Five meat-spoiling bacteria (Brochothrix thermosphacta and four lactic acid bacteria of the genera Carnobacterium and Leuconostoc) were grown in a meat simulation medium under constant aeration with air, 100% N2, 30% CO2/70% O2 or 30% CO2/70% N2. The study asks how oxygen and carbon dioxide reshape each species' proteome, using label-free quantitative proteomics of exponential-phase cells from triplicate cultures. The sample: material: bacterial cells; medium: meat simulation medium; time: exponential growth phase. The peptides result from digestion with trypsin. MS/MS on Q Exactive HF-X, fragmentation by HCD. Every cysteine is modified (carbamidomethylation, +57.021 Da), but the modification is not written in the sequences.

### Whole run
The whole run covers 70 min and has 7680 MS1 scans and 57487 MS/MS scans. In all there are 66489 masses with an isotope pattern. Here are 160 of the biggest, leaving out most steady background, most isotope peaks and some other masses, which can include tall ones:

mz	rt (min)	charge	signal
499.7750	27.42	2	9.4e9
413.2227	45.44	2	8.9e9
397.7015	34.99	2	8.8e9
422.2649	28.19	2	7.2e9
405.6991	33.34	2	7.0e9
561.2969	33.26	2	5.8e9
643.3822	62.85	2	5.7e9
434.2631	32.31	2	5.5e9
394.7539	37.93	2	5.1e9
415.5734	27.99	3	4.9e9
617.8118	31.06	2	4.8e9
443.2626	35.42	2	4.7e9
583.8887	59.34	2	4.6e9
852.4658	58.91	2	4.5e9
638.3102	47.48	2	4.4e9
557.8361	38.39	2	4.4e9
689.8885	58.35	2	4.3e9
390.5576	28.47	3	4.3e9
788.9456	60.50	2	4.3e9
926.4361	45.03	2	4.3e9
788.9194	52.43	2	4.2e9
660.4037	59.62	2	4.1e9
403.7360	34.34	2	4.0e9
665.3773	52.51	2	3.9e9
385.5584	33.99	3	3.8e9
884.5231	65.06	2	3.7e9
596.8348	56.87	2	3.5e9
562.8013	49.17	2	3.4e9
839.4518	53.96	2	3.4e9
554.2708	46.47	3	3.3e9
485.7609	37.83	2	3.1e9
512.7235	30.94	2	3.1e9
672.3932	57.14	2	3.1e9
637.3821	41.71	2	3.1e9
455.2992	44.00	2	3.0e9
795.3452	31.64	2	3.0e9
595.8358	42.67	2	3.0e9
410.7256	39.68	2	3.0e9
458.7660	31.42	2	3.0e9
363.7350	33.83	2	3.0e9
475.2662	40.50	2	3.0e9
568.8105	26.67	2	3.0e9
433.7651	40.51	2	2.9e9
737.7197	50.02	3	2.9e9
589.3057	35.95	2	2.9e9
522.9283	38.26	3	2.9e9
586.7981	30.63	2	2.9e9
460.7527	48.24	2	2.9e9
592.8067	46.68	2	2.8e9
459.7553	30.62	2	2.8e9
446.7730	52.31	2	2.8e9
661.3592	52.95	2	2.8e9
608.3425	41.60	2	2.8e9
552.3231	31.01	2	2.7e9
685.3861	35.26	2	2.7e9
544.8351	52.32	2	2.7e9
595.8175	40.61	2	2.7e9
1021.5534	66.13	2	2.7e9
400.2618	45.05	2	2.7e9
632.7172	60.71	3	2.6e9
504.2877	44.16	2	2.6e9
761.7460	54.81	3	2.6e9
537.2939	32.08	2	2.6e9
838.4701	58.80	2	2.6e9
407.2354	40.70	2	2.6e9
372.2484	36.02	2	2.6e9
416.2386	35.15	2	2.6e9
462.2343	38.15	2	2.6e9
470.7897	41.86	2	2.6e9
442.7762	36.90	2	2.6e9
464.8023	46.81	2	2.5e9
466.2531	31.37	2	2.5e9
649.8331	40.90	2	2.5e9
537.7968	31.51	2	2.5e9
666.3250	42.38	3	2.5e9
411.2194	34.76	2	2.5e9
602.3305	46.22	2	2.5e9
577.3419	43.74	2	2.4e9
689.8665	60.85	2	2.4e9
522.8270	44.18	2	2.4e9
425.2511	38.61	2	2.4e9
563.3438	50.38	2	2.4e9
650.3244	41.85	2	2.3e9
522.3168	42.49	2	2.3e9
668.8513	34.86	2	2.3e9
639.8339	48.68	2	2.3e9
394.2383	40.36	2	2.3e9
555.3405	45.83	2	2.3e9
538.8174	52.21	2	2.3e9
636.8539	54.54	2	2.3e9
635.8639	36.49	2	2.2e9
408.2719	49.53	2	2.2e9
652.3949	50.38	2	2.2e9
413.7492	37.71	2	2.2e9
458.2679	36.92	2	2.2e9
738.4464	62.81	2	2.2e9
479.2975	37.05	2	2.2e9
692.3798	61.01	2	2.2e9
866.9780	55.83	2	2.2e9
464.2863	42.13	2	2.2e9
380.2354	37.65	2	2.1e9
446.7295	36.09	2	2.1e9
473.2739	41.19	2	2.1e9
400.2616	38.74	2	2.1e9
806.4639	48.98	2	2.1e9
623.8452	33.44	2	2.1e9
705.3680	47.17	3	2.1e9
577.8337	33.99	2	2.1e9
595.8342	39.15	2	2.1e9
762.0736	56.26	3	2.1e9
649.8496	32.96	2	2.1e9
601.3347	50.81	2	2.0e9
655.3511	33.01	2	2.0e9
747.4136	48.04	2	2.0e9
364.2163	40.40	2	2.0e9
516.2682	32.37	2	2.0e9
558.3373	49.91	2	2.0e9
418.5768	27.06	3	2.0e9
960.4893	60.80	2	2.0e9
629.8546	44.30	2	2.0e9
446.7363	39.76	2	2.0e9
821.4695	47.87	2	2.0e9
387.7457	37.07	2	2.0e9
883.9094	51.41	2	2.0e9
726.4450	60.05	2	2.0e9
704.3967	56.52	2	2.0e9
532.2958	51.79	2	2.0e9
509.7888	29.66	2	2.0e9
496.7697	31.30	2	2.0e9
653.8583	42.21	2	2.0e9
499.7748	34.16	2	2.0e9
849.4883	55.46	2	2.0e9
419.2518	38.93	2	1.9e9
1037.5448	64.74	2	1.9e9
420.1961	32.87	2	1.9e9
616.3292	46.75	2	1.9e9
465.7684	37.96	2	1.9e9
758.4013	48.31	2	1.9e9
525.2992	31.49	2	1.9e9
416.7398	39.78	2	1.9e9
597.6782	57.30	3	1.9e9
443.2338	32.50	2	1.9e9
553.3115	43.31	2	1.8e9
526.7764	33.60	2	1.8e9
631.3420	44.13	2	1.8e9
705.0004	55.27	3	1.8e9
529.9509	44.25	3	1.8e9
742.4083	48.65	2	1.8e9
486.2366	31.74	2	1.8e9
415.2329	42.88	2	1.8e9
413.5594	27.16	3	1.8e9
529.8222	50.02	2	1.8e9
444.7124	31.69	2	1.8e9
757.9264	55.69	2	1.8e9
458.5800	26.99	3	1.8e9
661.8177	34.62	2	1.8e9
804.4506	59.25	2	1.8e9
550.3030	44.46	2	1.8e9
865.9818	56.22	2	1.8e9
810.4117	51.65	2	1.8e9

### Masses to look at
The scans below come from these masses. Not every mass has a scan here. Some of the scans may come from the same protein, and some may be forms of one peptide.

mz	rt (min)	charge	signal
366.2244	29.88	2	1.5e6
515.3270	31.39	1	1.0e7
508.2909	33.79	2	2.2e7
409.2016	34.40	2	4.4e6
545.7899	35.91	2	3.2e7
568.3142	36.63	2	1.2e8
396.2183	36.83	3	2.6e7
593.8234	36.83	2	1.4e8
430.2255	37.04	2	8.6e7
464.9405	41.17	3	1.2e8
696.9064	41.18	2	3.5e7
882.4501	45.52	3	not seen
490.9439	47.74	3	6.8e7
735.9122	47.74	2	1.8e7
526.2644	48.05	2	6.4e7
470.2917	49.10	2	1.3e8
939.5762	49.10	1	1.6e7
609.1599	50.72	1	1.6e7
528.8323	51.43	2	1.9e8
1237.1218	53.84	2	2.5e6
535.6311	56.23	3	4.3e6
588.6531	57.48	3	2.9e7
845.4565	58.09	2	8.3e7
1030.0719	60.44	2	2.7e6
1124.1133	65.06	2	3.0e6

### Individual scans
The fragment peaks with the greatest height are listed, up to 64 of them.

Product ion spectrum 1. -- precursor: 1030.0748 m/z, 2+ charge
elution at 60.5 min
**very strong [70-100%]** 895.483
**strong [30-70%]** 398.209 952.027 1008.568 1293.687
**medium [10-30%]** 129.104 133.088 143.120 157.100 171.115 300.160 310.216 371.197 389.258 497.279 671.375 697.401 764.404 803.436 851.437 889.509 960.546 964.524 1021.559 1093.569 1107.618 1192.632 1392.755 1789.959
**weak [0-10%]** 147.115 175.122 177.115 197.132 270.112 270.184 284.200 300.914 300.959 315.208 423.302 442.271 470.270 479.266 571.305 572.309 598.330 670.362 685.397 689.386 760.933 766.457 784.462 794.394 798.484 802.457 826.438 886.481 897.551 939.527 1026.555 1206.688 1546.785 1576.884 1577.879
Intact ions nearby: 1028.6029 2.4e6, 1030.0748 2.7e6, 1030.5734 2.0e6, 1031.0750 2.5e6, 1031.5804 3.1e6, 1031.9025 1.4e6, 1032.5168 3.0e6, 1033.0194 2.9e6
Peptide matches: not identified

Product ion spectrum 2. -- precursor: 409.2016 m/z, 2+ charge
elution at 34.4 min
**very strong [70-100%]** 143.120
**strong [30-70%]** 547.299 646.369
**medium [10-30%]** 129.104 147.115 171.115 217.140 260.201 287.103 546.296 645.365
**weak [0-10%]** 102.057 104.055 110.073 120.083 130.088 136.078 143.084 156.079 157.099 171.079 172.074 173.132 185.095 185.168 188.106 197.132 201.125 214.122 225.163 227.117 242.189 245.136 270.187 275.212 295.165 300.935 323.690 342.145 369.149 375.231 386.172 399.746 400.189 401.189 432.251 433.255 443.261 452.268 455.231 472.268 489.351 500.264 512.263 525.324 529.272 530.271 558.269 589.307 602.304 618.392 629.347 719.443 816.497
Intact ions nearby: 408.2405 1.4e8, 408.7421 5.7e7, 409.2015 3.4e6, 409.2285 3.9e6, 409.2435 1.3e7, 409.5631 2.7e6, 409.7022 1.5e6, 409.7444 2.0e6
Peptide matches:
- NTFIDAH [75%]
- another sequence or form [25%]
From: Ribonuclease J (rnjA, A0A1D2KE14), if the peptide is right
Labelled peaks: 110.073 is imm(H), 120.083 is imm(F), 156.079 is y1+, 188.106 is a2+, 227.117 is y2+, 342.145 is y3+, 455.231 is y4+, 602.304 is y5+

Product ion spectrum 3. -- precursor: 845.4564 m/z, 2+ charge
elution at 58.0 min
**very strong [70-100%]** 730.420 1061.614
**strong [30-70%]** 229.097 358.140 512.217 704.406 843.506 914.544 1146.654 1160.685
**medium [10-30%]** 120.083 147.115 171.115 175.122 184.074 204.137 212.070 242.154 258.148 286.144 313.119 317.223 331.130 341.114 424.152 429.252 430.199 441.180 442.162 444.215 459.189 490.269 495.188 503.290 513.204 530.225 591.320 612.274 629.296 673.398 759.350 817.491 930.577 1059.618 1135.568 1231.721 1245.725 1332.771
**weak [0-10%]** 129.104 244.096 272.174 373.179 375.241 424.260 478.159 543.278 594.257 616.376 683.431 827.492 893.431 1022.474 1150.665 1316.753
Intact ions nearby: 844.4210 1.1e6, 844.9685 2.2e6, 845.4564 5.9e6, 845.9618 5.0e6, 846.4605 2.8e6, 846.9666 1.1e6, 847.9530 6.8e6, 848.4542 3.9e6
Peptide matches:
- NNETAVFALGGLGEIGK [99%]
From: Ribonuclease J (rnjA, A0A1D2KE14)
Labelled peaks: 120.083 is imm(F), 129.104 is y1-H2O+, 147.115 is y1+, 204.137 is y2+, 212.070 is b2-NH3+, 229.097 is b2+, 242.154 is int(ALG), 244.096 is int(NE), 317.223 is y3+, 341.114 is b3-NH3+, 358.140 is b3+, 441.180 is b4-H2O+, 442.162 is b4-NH3+, 459.189 is b4+, 503.290 is y5+, 512.217 is b5-H2O+, 513.204 is b5-NH3+, 530.225 is b5+, 612.274 is b6-NH3+, 616.376 is y6+, 629.296 is b6+, 673.398 is y7+, 730.420 is y8+, 843.506 is y9+, 914.544 is y10+, 1061.614 is y11+, 1160.685 is y12+, 1231.721 is y13+, 1332.771 is y14+
Probably co-isolated: IGDSAVSELILTDTVR [z=2] - 171.115 is b2+, 175.122 is y1+, 286.144 is b3+, 373.179 is b4+, 375.241 is y3+, 444.215 is b5+, 490.269 is y4+, 591.320 is y5+, 704.406 is y6+, 817.491 is y7+, 930.577 is y8+, 1059.618 is y9+, 1146.654 is y10+, 1245.725 is y11+, 1316.753 is y12+

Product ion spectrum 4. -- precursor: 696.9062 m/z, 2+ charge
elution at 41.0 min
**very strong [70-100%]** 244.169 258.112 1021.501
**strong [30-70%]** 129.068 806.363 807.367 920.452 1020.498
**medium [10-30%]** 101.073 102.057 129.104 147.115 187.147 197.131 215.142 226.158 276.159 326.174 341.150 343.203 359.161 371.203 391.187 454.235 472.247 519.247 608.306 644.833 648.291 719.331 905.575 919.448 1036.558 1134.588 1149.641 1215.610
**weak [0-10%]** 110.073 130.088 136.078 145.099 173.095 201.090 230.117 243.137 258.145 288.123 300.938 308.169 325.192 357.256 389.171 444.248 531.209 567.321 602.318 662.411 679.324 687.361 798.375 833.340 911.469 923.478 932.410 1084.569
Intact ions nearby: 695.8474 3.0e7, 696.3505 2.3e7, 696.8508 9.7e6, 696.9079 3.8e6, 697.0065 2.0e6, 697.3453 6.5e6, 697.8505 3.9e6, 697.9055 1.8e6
Peptide matches:
- TADTVGAHGIIIPK [99%]
From: 23S rRNA (Guanosine(2251)-2'-O)-methyltransferase RlmB (rlmB, A0A1D2KGZ7)
Labelled peaks: 110.073 is imm(H), 129.104 is y1-H2O+, 130.088 is y1-NH3+, 145.099 is a2+, 147.115 is y1+, 173.095 is b2+, 226.158 is y2-H2O+, 244.169 is y2+, 288.123 is b3+, 357.256 is y3+, 389.171 is b4+, 905.575 is y9+, 923.478 is b10+, 1036.558 is b11+, 1149.641 is b12+
Probably co-isolated: GAEITISAEGADEK [z=2] - 129.068 is b2+, 258.112 is b3+, 276.159 is y2+, 391.187 is y3+, 472.247 is b5+, 519.247 is y5+, 648.291 is y6+, 719.331 is y7+, 806.363 is y8+, 919.448 is y9+, 1020.498 is y10+

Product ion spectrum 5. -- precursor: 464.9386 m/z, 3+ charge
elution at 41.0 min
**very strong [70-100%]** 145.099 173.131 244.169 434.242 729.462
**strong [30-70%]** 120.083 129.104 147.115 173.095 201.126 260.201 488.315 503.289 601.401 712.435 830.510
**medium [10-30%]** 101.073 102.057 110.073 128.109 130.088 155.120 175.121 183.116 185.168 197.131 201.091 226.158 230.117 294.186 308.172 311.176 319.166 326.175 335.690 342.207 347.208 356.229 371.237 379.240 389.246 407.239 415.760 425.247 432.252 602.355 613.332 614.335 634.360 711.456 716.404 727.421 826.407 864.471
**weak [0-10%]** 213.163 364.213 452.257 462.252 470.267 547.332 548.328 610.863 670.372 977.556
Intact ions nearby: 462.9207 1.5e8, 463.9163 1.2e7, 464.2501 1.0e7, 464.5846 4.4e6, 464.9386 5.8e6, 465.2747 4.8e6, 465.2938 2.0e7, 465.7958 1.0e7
The same neutral mass as scan 4, in a different charge state and at about the same time. Shared peaks include scan 4's b2+, y1+ and y2+.
Peptide matches:
- TADTVGAHGIIIPK [90%]
From: 23S rRNA (Guanosine(2251)-2'-O)-methyltransferase RlmB (rlmB, A0A1D2KGZ7)
Labelled peaks: 110.073 is imm(H), 129.104 is y1-H2O+, 130.088 is y1-NH3+, 145.099 is a2+, 147.115 is y1+, 173.095 is b2+, 226.158 is y2-H2O+, 244.169 is y2+, 602.355 is y12-NH3++, 610.863 is y12++
Probably co-isolated: GLHTAFESISTAR [z=3] - 175.121 is y1+, 347.208 is y3+, 434.242 is y4+, 547.332 is y5+, 634.360 is y6+

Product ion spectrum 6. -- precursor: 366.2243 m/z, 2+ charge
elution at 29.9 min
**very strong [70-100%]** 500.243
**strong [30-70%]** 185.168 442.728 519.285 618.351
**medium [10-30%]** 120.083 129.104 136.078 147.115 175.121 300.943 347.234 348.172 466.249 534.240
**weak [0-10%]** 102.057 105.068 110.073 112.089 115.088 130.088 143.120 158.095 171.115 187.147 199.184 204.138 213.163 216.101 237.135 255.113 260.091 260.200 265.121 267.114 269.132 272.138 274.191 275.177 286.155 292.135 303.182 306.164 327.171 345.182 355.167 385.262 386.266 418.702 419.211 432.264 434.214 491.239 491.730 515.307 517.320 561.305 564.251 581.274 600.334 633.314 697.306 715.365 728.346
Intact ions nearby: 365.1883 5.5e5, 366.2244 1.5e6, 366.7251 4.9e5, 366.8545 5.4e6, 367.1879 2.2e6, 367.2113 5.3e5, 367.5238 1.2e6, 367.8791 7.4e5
Peptide matches:
- IVGDSIK [95%]
From: Ribonuclease J (rnjA, A0A1D2KE14)
Labelled peaks: 129.104 is y1-H2O+, 130.088 is y1-NH3+, 147.115 is y1+, 185.168 is a2+, 213.163 is b2+, 260.091 is int(GDS), 260.200 is y2+, 347.234 is y3+, 519.285 is y5+, 618.351 is y6+

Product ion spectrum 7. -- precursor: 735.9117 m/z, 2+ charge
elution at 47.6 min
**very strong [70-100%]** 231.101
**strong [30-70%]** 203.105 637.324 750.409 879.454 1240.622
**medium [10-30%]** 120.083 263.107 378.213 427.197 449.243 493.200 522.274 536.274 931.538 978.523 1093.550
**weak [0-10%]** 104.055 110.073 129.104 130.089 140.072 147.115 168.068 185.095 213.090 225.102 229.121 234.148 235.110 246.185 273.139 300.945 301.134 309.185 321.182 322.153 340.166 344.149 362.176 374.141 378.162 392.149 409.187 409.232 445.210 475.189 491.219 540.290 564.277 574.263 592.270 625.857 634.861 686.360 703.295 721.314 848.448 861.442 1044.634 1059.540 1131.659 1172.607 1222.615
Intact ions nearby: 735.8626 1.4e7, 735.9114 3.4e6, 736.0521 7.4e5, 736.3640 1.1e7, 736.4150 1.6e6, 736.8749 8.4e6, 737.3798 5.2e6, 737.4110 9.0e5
Peptide matches:
- TTHSIPDAFGVVVK [99%]
From: Ribonuclease J (rnjA, A0A1D2KE14)
Labelled peaks: 110.073 is imm(H), 120.083 is imm(F), 129.104 is y1-H2O+, 130.089 is y1-NH3+, 147.115 is y1+, 185.095 is b2-H2O+, 203.105 is b2+, 246.185 is y2+, 322.153 is b3-H2O+, 340.166 is b3+, 409.187 is b4-H2O+, 409.232 is y8-NH3++, 427.197 is b4+, 522.274 is b5-H2O+, 540.290 is b5+, 625.857 is y12-H2O++, 634.861 is y12++, 931.538 is y9+, 1044.634 is y10+, 1131.659 is y11+
Probably co-isolated: TEFDVELTSAGSSK [z=2] - 231.101 is b2+, 234.148 is y2+, 321.182 is y3+, 449.243 is y5+, 493.200 is b4+, 536.274 is y6+, 592.270 is b5+, 637.324 is y7+, 721.314 is b6+, 750.409 is y8+, 879.454 is y9+, 978.523 is y10+, 1093.550 is y11+, 1240.622 is y12+

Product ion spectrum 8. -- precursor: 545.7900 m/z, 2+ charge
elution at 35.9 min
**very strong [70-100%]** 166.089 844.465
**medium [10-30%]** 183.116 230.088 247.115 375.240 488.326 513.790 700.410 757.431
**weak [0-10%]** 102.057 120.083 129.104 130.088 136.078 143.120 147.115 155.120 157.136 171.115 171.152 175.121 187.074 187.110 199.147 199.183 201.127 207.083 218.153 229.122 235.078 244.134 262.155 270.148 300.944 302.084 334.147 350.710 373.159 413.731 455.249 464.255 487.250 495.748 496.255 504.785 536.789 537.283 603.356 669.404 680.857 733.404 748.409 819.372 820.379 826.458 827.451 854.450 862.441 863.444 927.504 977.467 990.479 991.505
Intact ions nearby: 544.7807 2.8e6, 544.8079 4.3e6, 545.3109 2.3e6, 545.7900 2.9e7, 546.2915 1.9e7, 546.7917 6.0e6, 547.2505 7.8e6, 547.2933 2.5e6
Peptide matches:
- VM[Oxidation]SGPDIISR [99%]
From: Ribonuclease J (rnjA, A0A1D2KE14)
Labelled peaks: 175.121 is y1+, 183.116 is b2-CH4SO+, 201.127 is int(IS), 207.083 is int(M[Oxidation]S-CO), 229.122 is int(DI), 235.078 is int(M[Oxidation]S), 247.115 is b2+, 262.155 is y2+, 270.148 is b3-CH4SO+, 334.147 is b3+, 350.710 is y6++, 373.159 is b4-H2O+, 375.240 is y3+, 413.731 is y8-H2O++, 464.255 is y9-CH4SO++, 487.250 is y9-H2O++, 488.326 is y4+, 496.255 is y9++, 513.790 is prec-CH4SO++, 536.789 is prec-H2O++, 603.356 is y5+, 700.410 is y6+, 757.431 is y7+, 826.458 is y8-H2O+, 844.465 is y8+, 927.504 is y9-CH4SO+, 991.505 is y9+

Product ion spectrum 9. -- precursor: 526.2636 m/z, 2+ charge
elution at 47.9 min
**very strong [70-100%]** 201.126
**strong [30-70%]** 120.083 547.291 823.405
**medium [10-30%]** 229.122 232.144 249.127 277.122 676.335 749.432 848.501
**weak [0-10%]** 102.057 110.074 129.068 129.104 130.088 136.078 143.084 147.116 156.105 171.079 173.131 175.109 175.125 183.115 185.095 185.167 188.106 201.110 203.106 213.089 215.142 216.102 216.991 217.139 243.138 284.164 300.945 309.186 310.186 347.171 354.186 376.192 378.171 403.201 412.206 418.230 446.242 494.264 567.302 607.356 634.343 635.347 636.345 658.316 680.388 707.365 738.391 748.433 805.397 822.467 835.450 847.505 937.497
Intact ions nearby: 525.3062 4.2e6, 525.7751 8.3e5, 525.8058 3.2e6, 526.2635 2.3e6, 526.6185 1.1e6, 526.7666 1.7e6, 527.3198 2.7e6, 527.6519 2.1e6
Peptide matches:
- DIFETVDGR [99%]
From: Ribonuclease J (rnjA, A0A1D2KE14)
Labelled peaks: 102.057 is imm(E), 120.083 is imm(F), 201.126 is a2+, 229.122 is b2+, 232.144 is y2+, 249.127 is int(FE-CO), 277.122 is int(FE), 347.171 is y3+, 376.192 is b3+, 378.171 is int(FET), 403.201 is y7-H2O++, 412.206 is y7++, 446.242 is y4+, 547.291 is y5+, 676.335 is y6+, 805.397 is y7-H2O+, 823.405 is y7+
Probably co-isolated: NTPMLEAFK [z=2] - 147.116 is y1+, 216.102 is b2+, 494.264 is y4+, 607.356 is y5+, 738.391 is y6+, 835.450 is y7+

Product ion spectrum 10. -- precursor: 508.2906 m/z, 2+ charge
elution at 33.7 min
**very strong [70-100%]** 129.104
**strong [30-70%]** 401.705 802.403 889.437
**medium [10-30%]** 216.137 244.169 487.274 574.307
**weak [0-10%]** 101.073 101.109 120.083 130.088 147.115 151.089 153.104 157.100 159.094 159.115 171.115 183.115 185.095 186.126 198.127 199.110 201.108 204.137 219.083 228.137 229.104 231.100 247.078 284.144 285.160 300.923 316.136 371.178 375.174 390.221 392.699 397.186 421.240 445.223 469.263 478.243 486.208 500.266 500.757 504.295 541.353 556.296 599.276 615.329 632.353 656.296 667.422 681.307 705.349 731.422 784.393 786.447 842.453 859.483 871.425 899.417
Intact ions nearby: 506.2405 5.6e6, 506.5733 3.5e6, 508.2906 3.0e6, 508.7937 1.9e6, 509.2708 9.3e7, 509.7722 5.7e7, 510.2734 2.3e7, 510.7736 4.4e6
Peptide matches:
- GVQVQM[Oxidation]IPK [99%]
From: 23S rRNA (Guanosine(2251)-2'-O)-methyltransferase RlmB (rlmB, A0A1D2KGZ7)
Labelled peaks: 101.073 is imm(Q), 101.109 is imm(K), 129.104 is a2+, 130.088 is y1-NH3+, 147.115 is y1+, 157.100 is b2+, 244.169 is y2+, 285.160 is b3+, 375.174 is int(VQM[Oxidation]), 504.295 is y4+, 615.329 is y5-NH3+, 632.353 is y5+, 667.422 is y6-CH4SO+, 731.422 is y6+, 842.453 is y7-NH3+, 859.483 is y7+

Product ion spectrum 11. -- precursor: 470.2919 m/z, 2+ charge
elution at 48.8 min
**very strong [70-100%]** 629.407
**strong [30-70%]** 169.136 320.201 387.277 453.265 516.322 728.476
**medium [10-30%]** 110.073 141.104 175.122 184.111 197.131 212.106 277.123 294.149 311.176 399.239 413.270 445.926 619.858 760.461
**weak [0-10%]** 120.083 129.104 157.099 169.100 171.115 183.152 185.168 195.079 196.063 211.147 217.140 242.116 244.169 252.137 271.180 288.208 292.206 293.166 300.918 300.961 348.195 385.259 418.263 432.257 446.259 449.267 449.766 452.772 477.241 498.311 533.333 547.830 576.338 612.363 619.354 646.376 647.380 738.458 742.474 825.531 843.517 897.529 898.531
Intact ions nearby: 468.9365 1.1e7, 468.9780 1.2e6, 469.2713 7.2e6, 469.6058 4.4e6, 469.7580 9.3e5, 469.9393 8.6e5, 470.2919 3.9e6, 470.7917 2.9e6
Peptide matches:
- NPVLEVLR [99%]
From: 23S rRNA (Guanosine(2251)-2'-O)-methyltransferase RlmB (rlmB, A0A1D2KGZ7)
Labelled peaks: 169.136 is int(PV-CO), 175.122 is y1+, 184.111 is a2+, 195.079 is b2-NH3+, 197.131 is int(PV), 212.106 is b2+, 271.180 is y2-NH3+, 288.208 is y2+, 293.166 is b3-H2O+, 294.149 is b3-NH3+, 311.176 is b3+, 387.277 is y3+, 413.270 is y7++, 498.311 is y4-H2O+, 516.322 is y4+, 629.407 is y5+, 728.476 is y6+, 825.531 is y7+

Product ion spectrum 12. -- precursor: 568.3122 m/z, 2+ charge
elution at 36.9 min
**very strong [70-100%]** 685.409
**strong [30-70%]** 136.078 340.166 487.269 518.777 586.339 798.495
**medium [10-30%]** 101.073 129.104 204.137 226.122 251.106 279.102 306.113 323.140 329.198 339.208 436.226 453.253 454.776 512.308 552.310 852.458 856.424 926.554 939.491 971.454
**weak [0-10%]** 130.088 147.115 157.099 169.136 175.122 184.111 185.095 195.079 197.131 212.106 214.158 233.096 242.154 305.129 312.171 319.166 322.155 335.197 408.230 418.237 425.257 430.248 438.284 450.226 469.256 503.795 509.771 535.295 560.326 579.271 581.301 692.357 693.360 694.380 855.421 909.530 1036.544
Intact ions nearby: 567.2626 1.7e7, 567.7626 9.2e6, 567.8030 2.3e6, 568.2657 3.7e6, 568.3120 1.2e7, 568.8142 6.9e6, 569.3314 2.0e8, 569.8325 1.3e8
Peptide matches:
- VPSGTIYVDGK [99%]
From: Ribonuclease J (rnjA, A0A1D2KE14)
Labelled peaks: 129.104 is y1-H2O+, 130.088 is y1-NH3+, 136.078 is imm(Y), 147.115 is y1+, 169.136 is a2+, 197.131 is b2+, 204.137 is y2+, 319.166 is y3+, 418.237 is y4+, 509.771 is y10-H2O++, 518.777 is y10++, 581.301 is y5+, 852.458 is y8+, 939.491 is y9+, 1036.544 is y10+
Probably co-isolated: YDYLEDTSK [z=2] - 279.102 is b2+, 335.197 is y3+, 450.226 is y4+, 579.271 is y5+, 692.357 is y6+, 855.421 is y7+

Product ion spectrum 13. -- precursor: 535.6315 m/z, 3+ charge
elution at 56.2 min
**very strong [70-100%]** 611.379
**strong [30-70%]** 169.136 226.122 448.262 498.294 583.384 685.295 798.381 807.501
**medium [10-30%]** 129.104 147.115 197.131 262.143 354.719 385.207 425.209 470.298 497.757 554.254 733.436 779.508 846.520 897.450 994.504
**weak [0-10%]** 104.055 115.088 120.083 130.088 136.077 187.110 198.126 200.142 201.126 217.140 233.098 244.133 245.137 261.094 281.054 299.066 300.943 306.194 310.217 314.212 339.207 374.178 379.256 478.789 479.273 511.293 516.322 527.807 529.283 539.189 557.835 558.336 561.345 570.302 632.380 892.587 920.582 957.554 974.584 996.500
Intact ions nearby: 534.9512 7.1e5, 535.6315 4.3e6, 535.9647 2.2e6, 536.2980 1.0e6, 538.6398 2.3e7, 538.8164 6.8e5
Peptide matches:
- RPMLLPVIMEYDK [99%]
From: Ribonuclease J (rnjA, A0A1D2KE14)
Labelled peaks: 104.055 is imm(M), 129.104 is y1-H2O+, 130.088 is y1-NH3+, 136.077 is imm(Y), 147.115 is y1+, 169.136 is int(PV-CO), 197.131 is int(PV), 217.140 is int(ML-CO), 233.098 is int(ME-CO), 244.133 is y2-H2O+, 245.137 is int(ML), 261.094 is int(ME), 262.143 is y2+, 306.194 is b5++, 310.217 is int(LPV), 354.719 is b6++, 374.178 is int(IME), 385.207 is b3+, 425.209 is y3+, 470.298 is a4+, 497.757 is y8++, 498.294 is b4+, 539.189 is int(MEYD), 554.254 is y4+, 570.302 is int(PVIME), 583.384 is a5+, 611.379 is b5+, 685.295 is y5+, 779.508 is a7+, 798.381 is y6+, 807.501 is b7+, 892.587 is a8+, 897.450 is y7+, 920.582 is b8+, 994.504 is y8+

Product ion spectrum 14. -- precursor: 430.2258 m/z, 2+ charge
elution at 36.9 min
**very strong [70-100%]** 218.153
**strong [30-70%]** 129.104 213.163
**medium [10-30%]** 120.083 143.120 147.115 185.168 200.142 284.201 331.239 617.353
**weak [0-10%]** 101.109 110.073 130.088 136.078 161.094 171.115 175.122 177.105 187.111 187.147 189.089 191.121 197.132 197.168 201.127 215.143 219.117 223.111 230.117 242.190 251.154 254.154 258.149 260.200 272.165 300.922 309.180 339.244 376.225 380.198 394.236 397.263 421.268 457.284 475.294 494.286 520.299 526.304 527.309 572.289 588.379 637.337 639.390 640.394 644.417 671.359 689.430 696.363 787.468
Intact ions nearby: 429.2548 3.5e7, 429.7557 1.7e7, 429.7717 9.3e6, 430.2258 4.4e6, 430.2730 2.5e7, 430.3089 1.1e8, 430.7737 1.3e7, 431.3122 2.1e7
Peptide matches:
- TSVSFYR [80%]
- another sequence or form [20%]
From: Ribonuclease J (rnjA, A0A1D2KE14), if the peptide is right
Labelled peaks: 120.083 is imm(F), 136.078 is imm(Y), 161.094 is a2+, 175.122 is y1+, 189.089 is b2+, 572.289 is y4+, 671.359 is y5+

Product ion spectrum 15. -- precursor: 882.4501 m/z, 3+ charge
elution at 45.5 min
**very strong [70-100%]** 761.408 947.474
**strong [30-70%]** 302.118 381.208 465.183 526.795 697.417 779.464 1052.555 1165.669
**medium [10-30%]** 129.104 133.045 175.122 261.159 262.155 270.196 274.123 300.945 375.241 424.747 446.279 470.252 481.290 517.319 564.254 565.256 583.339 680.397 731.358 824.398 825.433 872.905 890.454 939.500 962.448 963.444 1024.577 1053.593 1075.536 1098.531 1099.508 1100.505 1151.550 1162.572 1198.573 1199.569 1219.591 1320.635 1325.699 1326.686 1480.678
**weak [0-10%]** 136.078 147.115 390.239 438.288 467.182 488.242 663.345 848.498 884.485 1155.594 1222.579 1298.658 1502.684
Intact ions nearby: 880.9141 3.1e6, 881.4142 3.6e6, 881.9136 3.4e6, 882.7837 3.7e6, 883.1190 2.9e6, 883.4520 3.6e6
Peptide matches:
- RLPANQVCILCTGSQGEPM[Oxidation]AALSR [99%]
From: Ribonuclease J (rnjA, A0A1D2KE14)
Labelled peaks: 133.045 is imm(C(cam)), 175.122 is y1+, 262.155 is y2+, 270.196 is b2+, 274.123 is int(CI), 375.241 is y3+, 381.208 is y7++, 390.239 is b7++, 438.288 is b4+, 446.279 is y4+, 470.252 is b8++, 517.319 is y5+, 526.795 is b9++, 583.339 is b10++, 680.397 is b6+, 761.408 is y7+, 779.464 is b7+, 890.454 is y8+, 939.500 is b8+, 947.474 is y9+, 1075.536 is y10+, 1155.594 is y12-CH4SO+, 1162.572 is y11+, 1165.669 is b10+, 1219.591 is y12+, 1320.635 is y13+, 1325.699 is b11+, 1480.678 is y14+

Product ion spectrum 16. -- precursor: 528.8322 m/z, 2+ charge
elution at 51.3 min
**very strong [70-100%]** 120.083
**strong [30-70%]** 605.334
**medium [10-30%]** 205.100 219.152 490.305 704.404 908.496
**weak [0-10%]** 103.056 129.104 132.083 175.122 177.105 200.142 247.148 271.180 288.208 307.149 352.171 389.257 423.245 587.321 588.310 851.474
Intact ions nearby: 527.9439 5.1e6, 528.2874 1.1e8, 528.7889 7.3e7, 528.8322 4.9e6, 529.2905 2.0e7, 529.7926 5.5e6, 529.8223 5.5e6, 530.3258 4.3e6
Peptide matches:
- GVGSQILALAK [60%]
- another sequence or form [40%]
From: 23S rRNA (Guanosine(2251)-2'-O)-methyltransferase RlmB (rlmB, A0A1D2KGZ7), if the peptide is right
Labelled peaks: 129.104 is a2+

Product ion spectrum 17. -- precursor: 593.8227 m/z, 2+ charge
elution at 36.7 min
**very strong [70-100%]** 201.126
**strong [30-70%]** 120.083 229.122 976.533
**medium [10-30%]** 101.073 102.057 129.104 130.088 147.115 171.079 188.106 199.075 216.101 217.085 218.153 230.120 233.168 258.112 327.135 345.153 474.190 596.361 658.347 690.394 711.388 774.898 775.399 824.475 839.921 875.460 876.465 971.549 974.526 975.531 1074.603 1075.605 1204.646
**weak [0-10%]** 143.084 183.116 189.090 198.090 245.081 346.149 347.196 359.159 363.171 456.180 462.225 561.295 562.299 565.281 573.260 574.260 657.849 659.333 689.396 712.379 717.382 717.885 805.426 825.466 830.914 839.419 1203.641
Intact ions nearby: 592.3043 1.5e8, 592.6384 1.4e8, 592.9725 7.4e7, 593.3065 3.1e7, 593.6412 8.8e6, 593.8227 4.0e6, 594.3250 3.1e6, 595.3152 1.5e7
Peptide matches:
- NTFIDAHQIK [99%]
From: Ribonuclease J (rnjA, A0A1D2KE14)
Labelled peaks: 101.073 is imm(Q), 120.083 is imm(F), 129.104 is y1-H2O+, 130.088 is y1-NH3+, 147.115 is y1+, 188.106 is a2+, 198.090 is b2-H2O+, 199.075 is b2-NH3+, 216.101 is b2+, 346.149 is b3-NH3+, 347.196 is y6-H2O++, 363.171 is b3+, 574.260 is b5-NH3+, 596.361 is y5+, 711.388 is y6+, 824.475 is y7+, 971.549 is y8+

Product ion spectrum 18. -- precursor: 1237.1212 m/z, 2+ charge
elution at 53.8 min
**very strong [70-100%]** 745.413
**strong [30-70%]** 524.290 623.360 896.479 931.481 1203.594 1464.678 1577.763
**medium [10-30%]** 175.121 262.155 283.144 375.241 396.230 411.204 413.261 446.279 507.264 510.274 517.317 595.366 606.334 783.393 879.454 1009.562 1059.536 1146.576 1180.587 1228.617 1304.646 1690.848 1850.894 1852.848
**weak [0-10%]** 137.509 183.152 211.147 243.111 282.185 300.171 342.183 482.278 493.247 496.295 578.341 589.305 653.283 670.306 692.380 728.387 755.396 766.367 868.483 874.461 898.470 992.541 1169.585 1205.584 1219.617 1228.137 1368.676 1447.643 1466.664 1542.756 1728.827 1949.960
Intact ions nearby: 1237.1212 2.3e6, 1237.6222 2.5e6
Relative to scan 15, the neutral mass is about 172.10 Da lighter. The peaks in common include scan 15's y1+, y2+, y3+, y4+ and y5+.
Peptide matches:
- LPANQVCILCTGSQGEPMAALSR [99%]
From: Ribonuclease J (rnjA, A0A1D2KE14)
Labelled peaks: 175.121 is y1+, 183.152 is a2+, 211.147 is b2+, 243.111 is int(NQ), 262.155 is y2+, 282.185 is b3+, 283.144 is int(PAN), 342.183 is int(NQV), 375.241 is y3+, 396.230 is b4+, 411.204 is int(PANQ), 446.279 is y4+, 496.295 is a5+, 507.264 is b5-NH3+, 510.274 is int(PANQV), 517.317 is y5+, 524.290 is b5+, 595.366 is a6+, 606.334 is b6-NH3+, 623.360 is b6+, 670.306 is int(PANQVC), 728.387 is y7-NH3+, 745.413 is y7+, 755.396 is a7+, 766.367 is b7-NH3+, 783.393 is b7+, 868.483 is a8+, 874.461 is y8+, 879.454 is b8-NH3+, 896.479 is b8+, 931.481 is y9+, 992.541 is b9-NH3+, 1009.562 is b9+, 1059.536 is y10+, 1146.576 is y11+, 1180.587 is y22++, 1203.594 is y12+, 1228.617 is prec-NH3++, 1304.646 is y13+, 1447.643 is y14-NH3+, 1464.678 is y14+, 1542.756 is b14+, 1577.763 is y15+, 1690.848 is y16+, 1728.827 is b16+, 1850.894 is y17+, 1949.960 is y18+

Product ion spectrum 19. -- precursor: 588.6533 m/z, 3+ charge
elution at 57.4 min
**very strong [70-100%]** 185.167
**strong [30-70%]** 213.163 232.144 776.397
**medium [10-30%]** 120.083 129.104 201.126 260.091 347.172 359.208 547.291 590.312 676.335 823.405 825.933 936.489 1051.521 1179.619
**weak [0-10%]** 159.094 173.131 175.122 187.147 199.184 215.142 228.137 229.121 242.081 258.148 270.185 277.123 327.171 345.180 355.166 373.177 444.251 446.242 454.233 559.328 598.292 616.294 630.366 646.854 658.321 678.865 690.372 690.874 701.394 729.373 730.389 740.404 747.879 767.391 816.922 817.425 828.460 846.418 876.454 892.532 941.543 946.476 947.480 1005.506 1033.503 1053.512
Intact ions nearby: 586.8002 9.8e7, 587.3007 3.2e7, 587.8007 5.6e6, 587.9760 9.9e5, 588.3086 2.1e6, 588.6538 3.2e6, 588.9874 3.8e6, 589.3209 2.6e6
Against scan 9, the neutral mass is about 712.43 Da heavier. Shared peaks include scan 9's y2+, y3+, y4+, y5+, y6+ and y7+. Shifted by that mass: that scan's b2+ to 941.543 (b9+ here).
Peptide matches:
- IVGDSIKDIFETVDGR [99%]
From: Ribonuclease J (rnjA, A0A1D2KE14)
Labelled peaks: 120.083 is imm(F), 173.131 is int(SI-CO), 175.122 is y1+, 185.167 is a2+, 201.126 is int(SI), 213.163 is b2+, 229.121 is int(DI), 232.144 is y2+, 242.081 is int(GDS-H2O), 260.091 is int(GDS), 270.185 is b3+, 277.123 is int(FE), 347.172 is y3+, 373.177 is int(GDSI), 444.251 is int(DSIK), 446.242 is y4+, 454.233 is b5-H2O+, 547.291 is y5+, 590.312 is y10++, 646.854 is y11++, 658.321 is y6-H2O+, 676.335 is y6+, 690.372 is y12++, 690.874 is y12++ isotope, 747.879 is y13++, 767.391 is y14-H2O++, 776.397 is y14++, 816.922 is y15-H2O++, 817.425 is y15-NH3++, 823.405 is y7+, 825.933 is y15++, 828.460 is b8+, 936.489 is y8+, 941.543 is b9+, 1033.503 is y9-H2O+, 1051.521 is y9+, 1179.619 is y10+

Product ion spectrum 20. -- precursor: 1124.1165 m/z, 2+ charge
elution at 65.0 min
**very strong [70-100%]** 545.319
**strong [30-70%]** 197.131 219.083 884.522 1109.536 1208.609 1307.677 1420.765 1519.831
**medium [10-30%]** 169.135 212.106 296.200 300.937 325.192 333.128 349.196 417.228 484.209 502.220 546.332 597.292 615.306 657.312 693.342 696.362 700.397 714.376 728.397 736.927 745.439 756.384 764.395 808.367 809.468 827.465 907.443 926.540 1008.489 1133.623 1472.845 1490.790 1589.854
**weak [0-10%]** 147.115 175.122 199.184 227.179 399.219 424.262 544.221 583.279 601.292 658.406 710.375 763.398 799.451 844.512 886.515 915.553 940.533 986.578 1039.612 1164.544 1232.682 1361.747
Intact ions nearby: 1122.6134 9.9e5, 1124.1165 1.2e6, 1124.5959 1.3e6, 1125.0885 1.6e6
Peptide matches:
- ILSEDGIVLVVTTVDFENQR [99%]
From: Ribonuclease J (rnjA, A0A1D2KE14)
Labelled peaks: 175.122 is y1+, 199.184 is a2+, 227.179 is b2+, 296.200 is b3-H2O+, 399.219 is y3-H2O+, 417.228 is y3+, 597.292 is b6-H2O+, 615.306 is b6+, 693.342 is y5+, 700.397 is a7+, 710.375 is b7-H2O+, 728.397 is b7+, 808.367 is y6+, 827.465 is b8+, 907.443 is y7+, 1008.489 is y8+, 1039.612 is b10+, 1109.536 is y9+, 1208.609 is y10+, 1307.677 is y11+, 1420.765 is y12+, 1519.831 is y13+
Probably co-isolated: M[Oxidation]ANPNIVEEVM[Oxidation]AAVSIPVMAK [z=2] - 147.115 is y1+, 219.083 is b2+, 333.128 is b3+, 349.196 is y3+, 545.319 is y5+, 657.312 is b6+, 658.406 is y6+, 745.439 is y7+, 756.384 is b7+, 844.512 is y8+, 915.553 is y9+, 1133.623 is y11+, 1490.790 is y14+, 1589.854 is y15+

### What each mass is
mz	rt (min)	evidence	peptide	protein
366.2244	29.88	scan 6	IVGDSIK	rnjA
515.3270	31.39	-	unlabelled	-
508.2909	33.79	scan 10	GVQVQM[Oxidation]IPK	rlmB
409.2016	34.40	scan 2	NTFIDAH (uncertain)	rnjA, if the peptide is right
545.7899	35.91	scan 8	VM[Oxidation]SGPDIISR	rnjA
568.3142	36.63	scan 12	VPSGTIYVDGK	rnjA
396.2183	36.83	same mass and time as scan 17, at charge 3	NTFIDAHQIK	rnjA
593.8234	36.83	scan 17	NTFIDAHQIK	rnjA
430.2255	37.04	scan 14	TSVSFYR (uncertain)	rnjA, if the peptide is right
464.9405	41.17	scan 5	TADTVGAHGIIIPK	rlmB
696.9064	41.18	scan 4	TADTVGAHGIIIPK	rlmB
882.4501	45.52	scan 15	RLPANQVCILCTGSQGEPM[Oxidation]AALSR	rnjA
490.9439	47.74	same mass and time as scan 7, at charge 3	TTHSIPDAFGVVVK	rnjA
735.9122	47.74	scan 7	TTHSIPDAFGVVVK	rnjA
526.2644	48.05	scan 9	DIFETVDGR	rnjA
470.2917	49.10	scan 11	NPVLEVLR	rlmB
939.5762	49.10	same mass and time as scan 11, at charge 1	NPVLEVLR	rlmB
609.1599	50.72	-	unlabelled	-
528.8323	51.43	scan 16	GVGSQILALAK (uncertain)	rlmB, if the peptide is right
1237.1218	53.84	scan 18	LPANQVCILCTGSQGEPMAALSR	rnjA
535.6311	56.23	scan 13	RPMLLPVIMEYDK	rnjA
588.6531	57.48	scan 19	IVGDSIKDIFETVDGR	rnjA
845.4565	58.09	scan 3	NNETAVFALGGLGEIGK	rnjA
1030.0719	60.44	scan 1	unlabelled	-
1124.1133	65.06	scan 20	ILSEDGIVLVVTTVDFENQR	rnjA

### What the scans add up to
- Scans 3, 6, 7, 8, 9, 12, 13, 15, 17, 18, 19 and 20: 12 peptides of Ribonuclease J (rnjA, A0A1D2KE14). These scans cover residues 6-22, 140-153, 210-225, 277-310, 435-445, 460-489 and 546-558 of its 558 residues. Scans 2 and 14 may belong here too.
- Scans 4, 5, 10 and 11: 3 peptides of 23S rRNA (Guanosine(2251)-2'-O)-methyltransferase RlmB (rlmB, A0A1D2KGZ7). These scans cover residues 10-17, 47-55 and 115-128 of its 247 residues. Scan 16 may belong here too.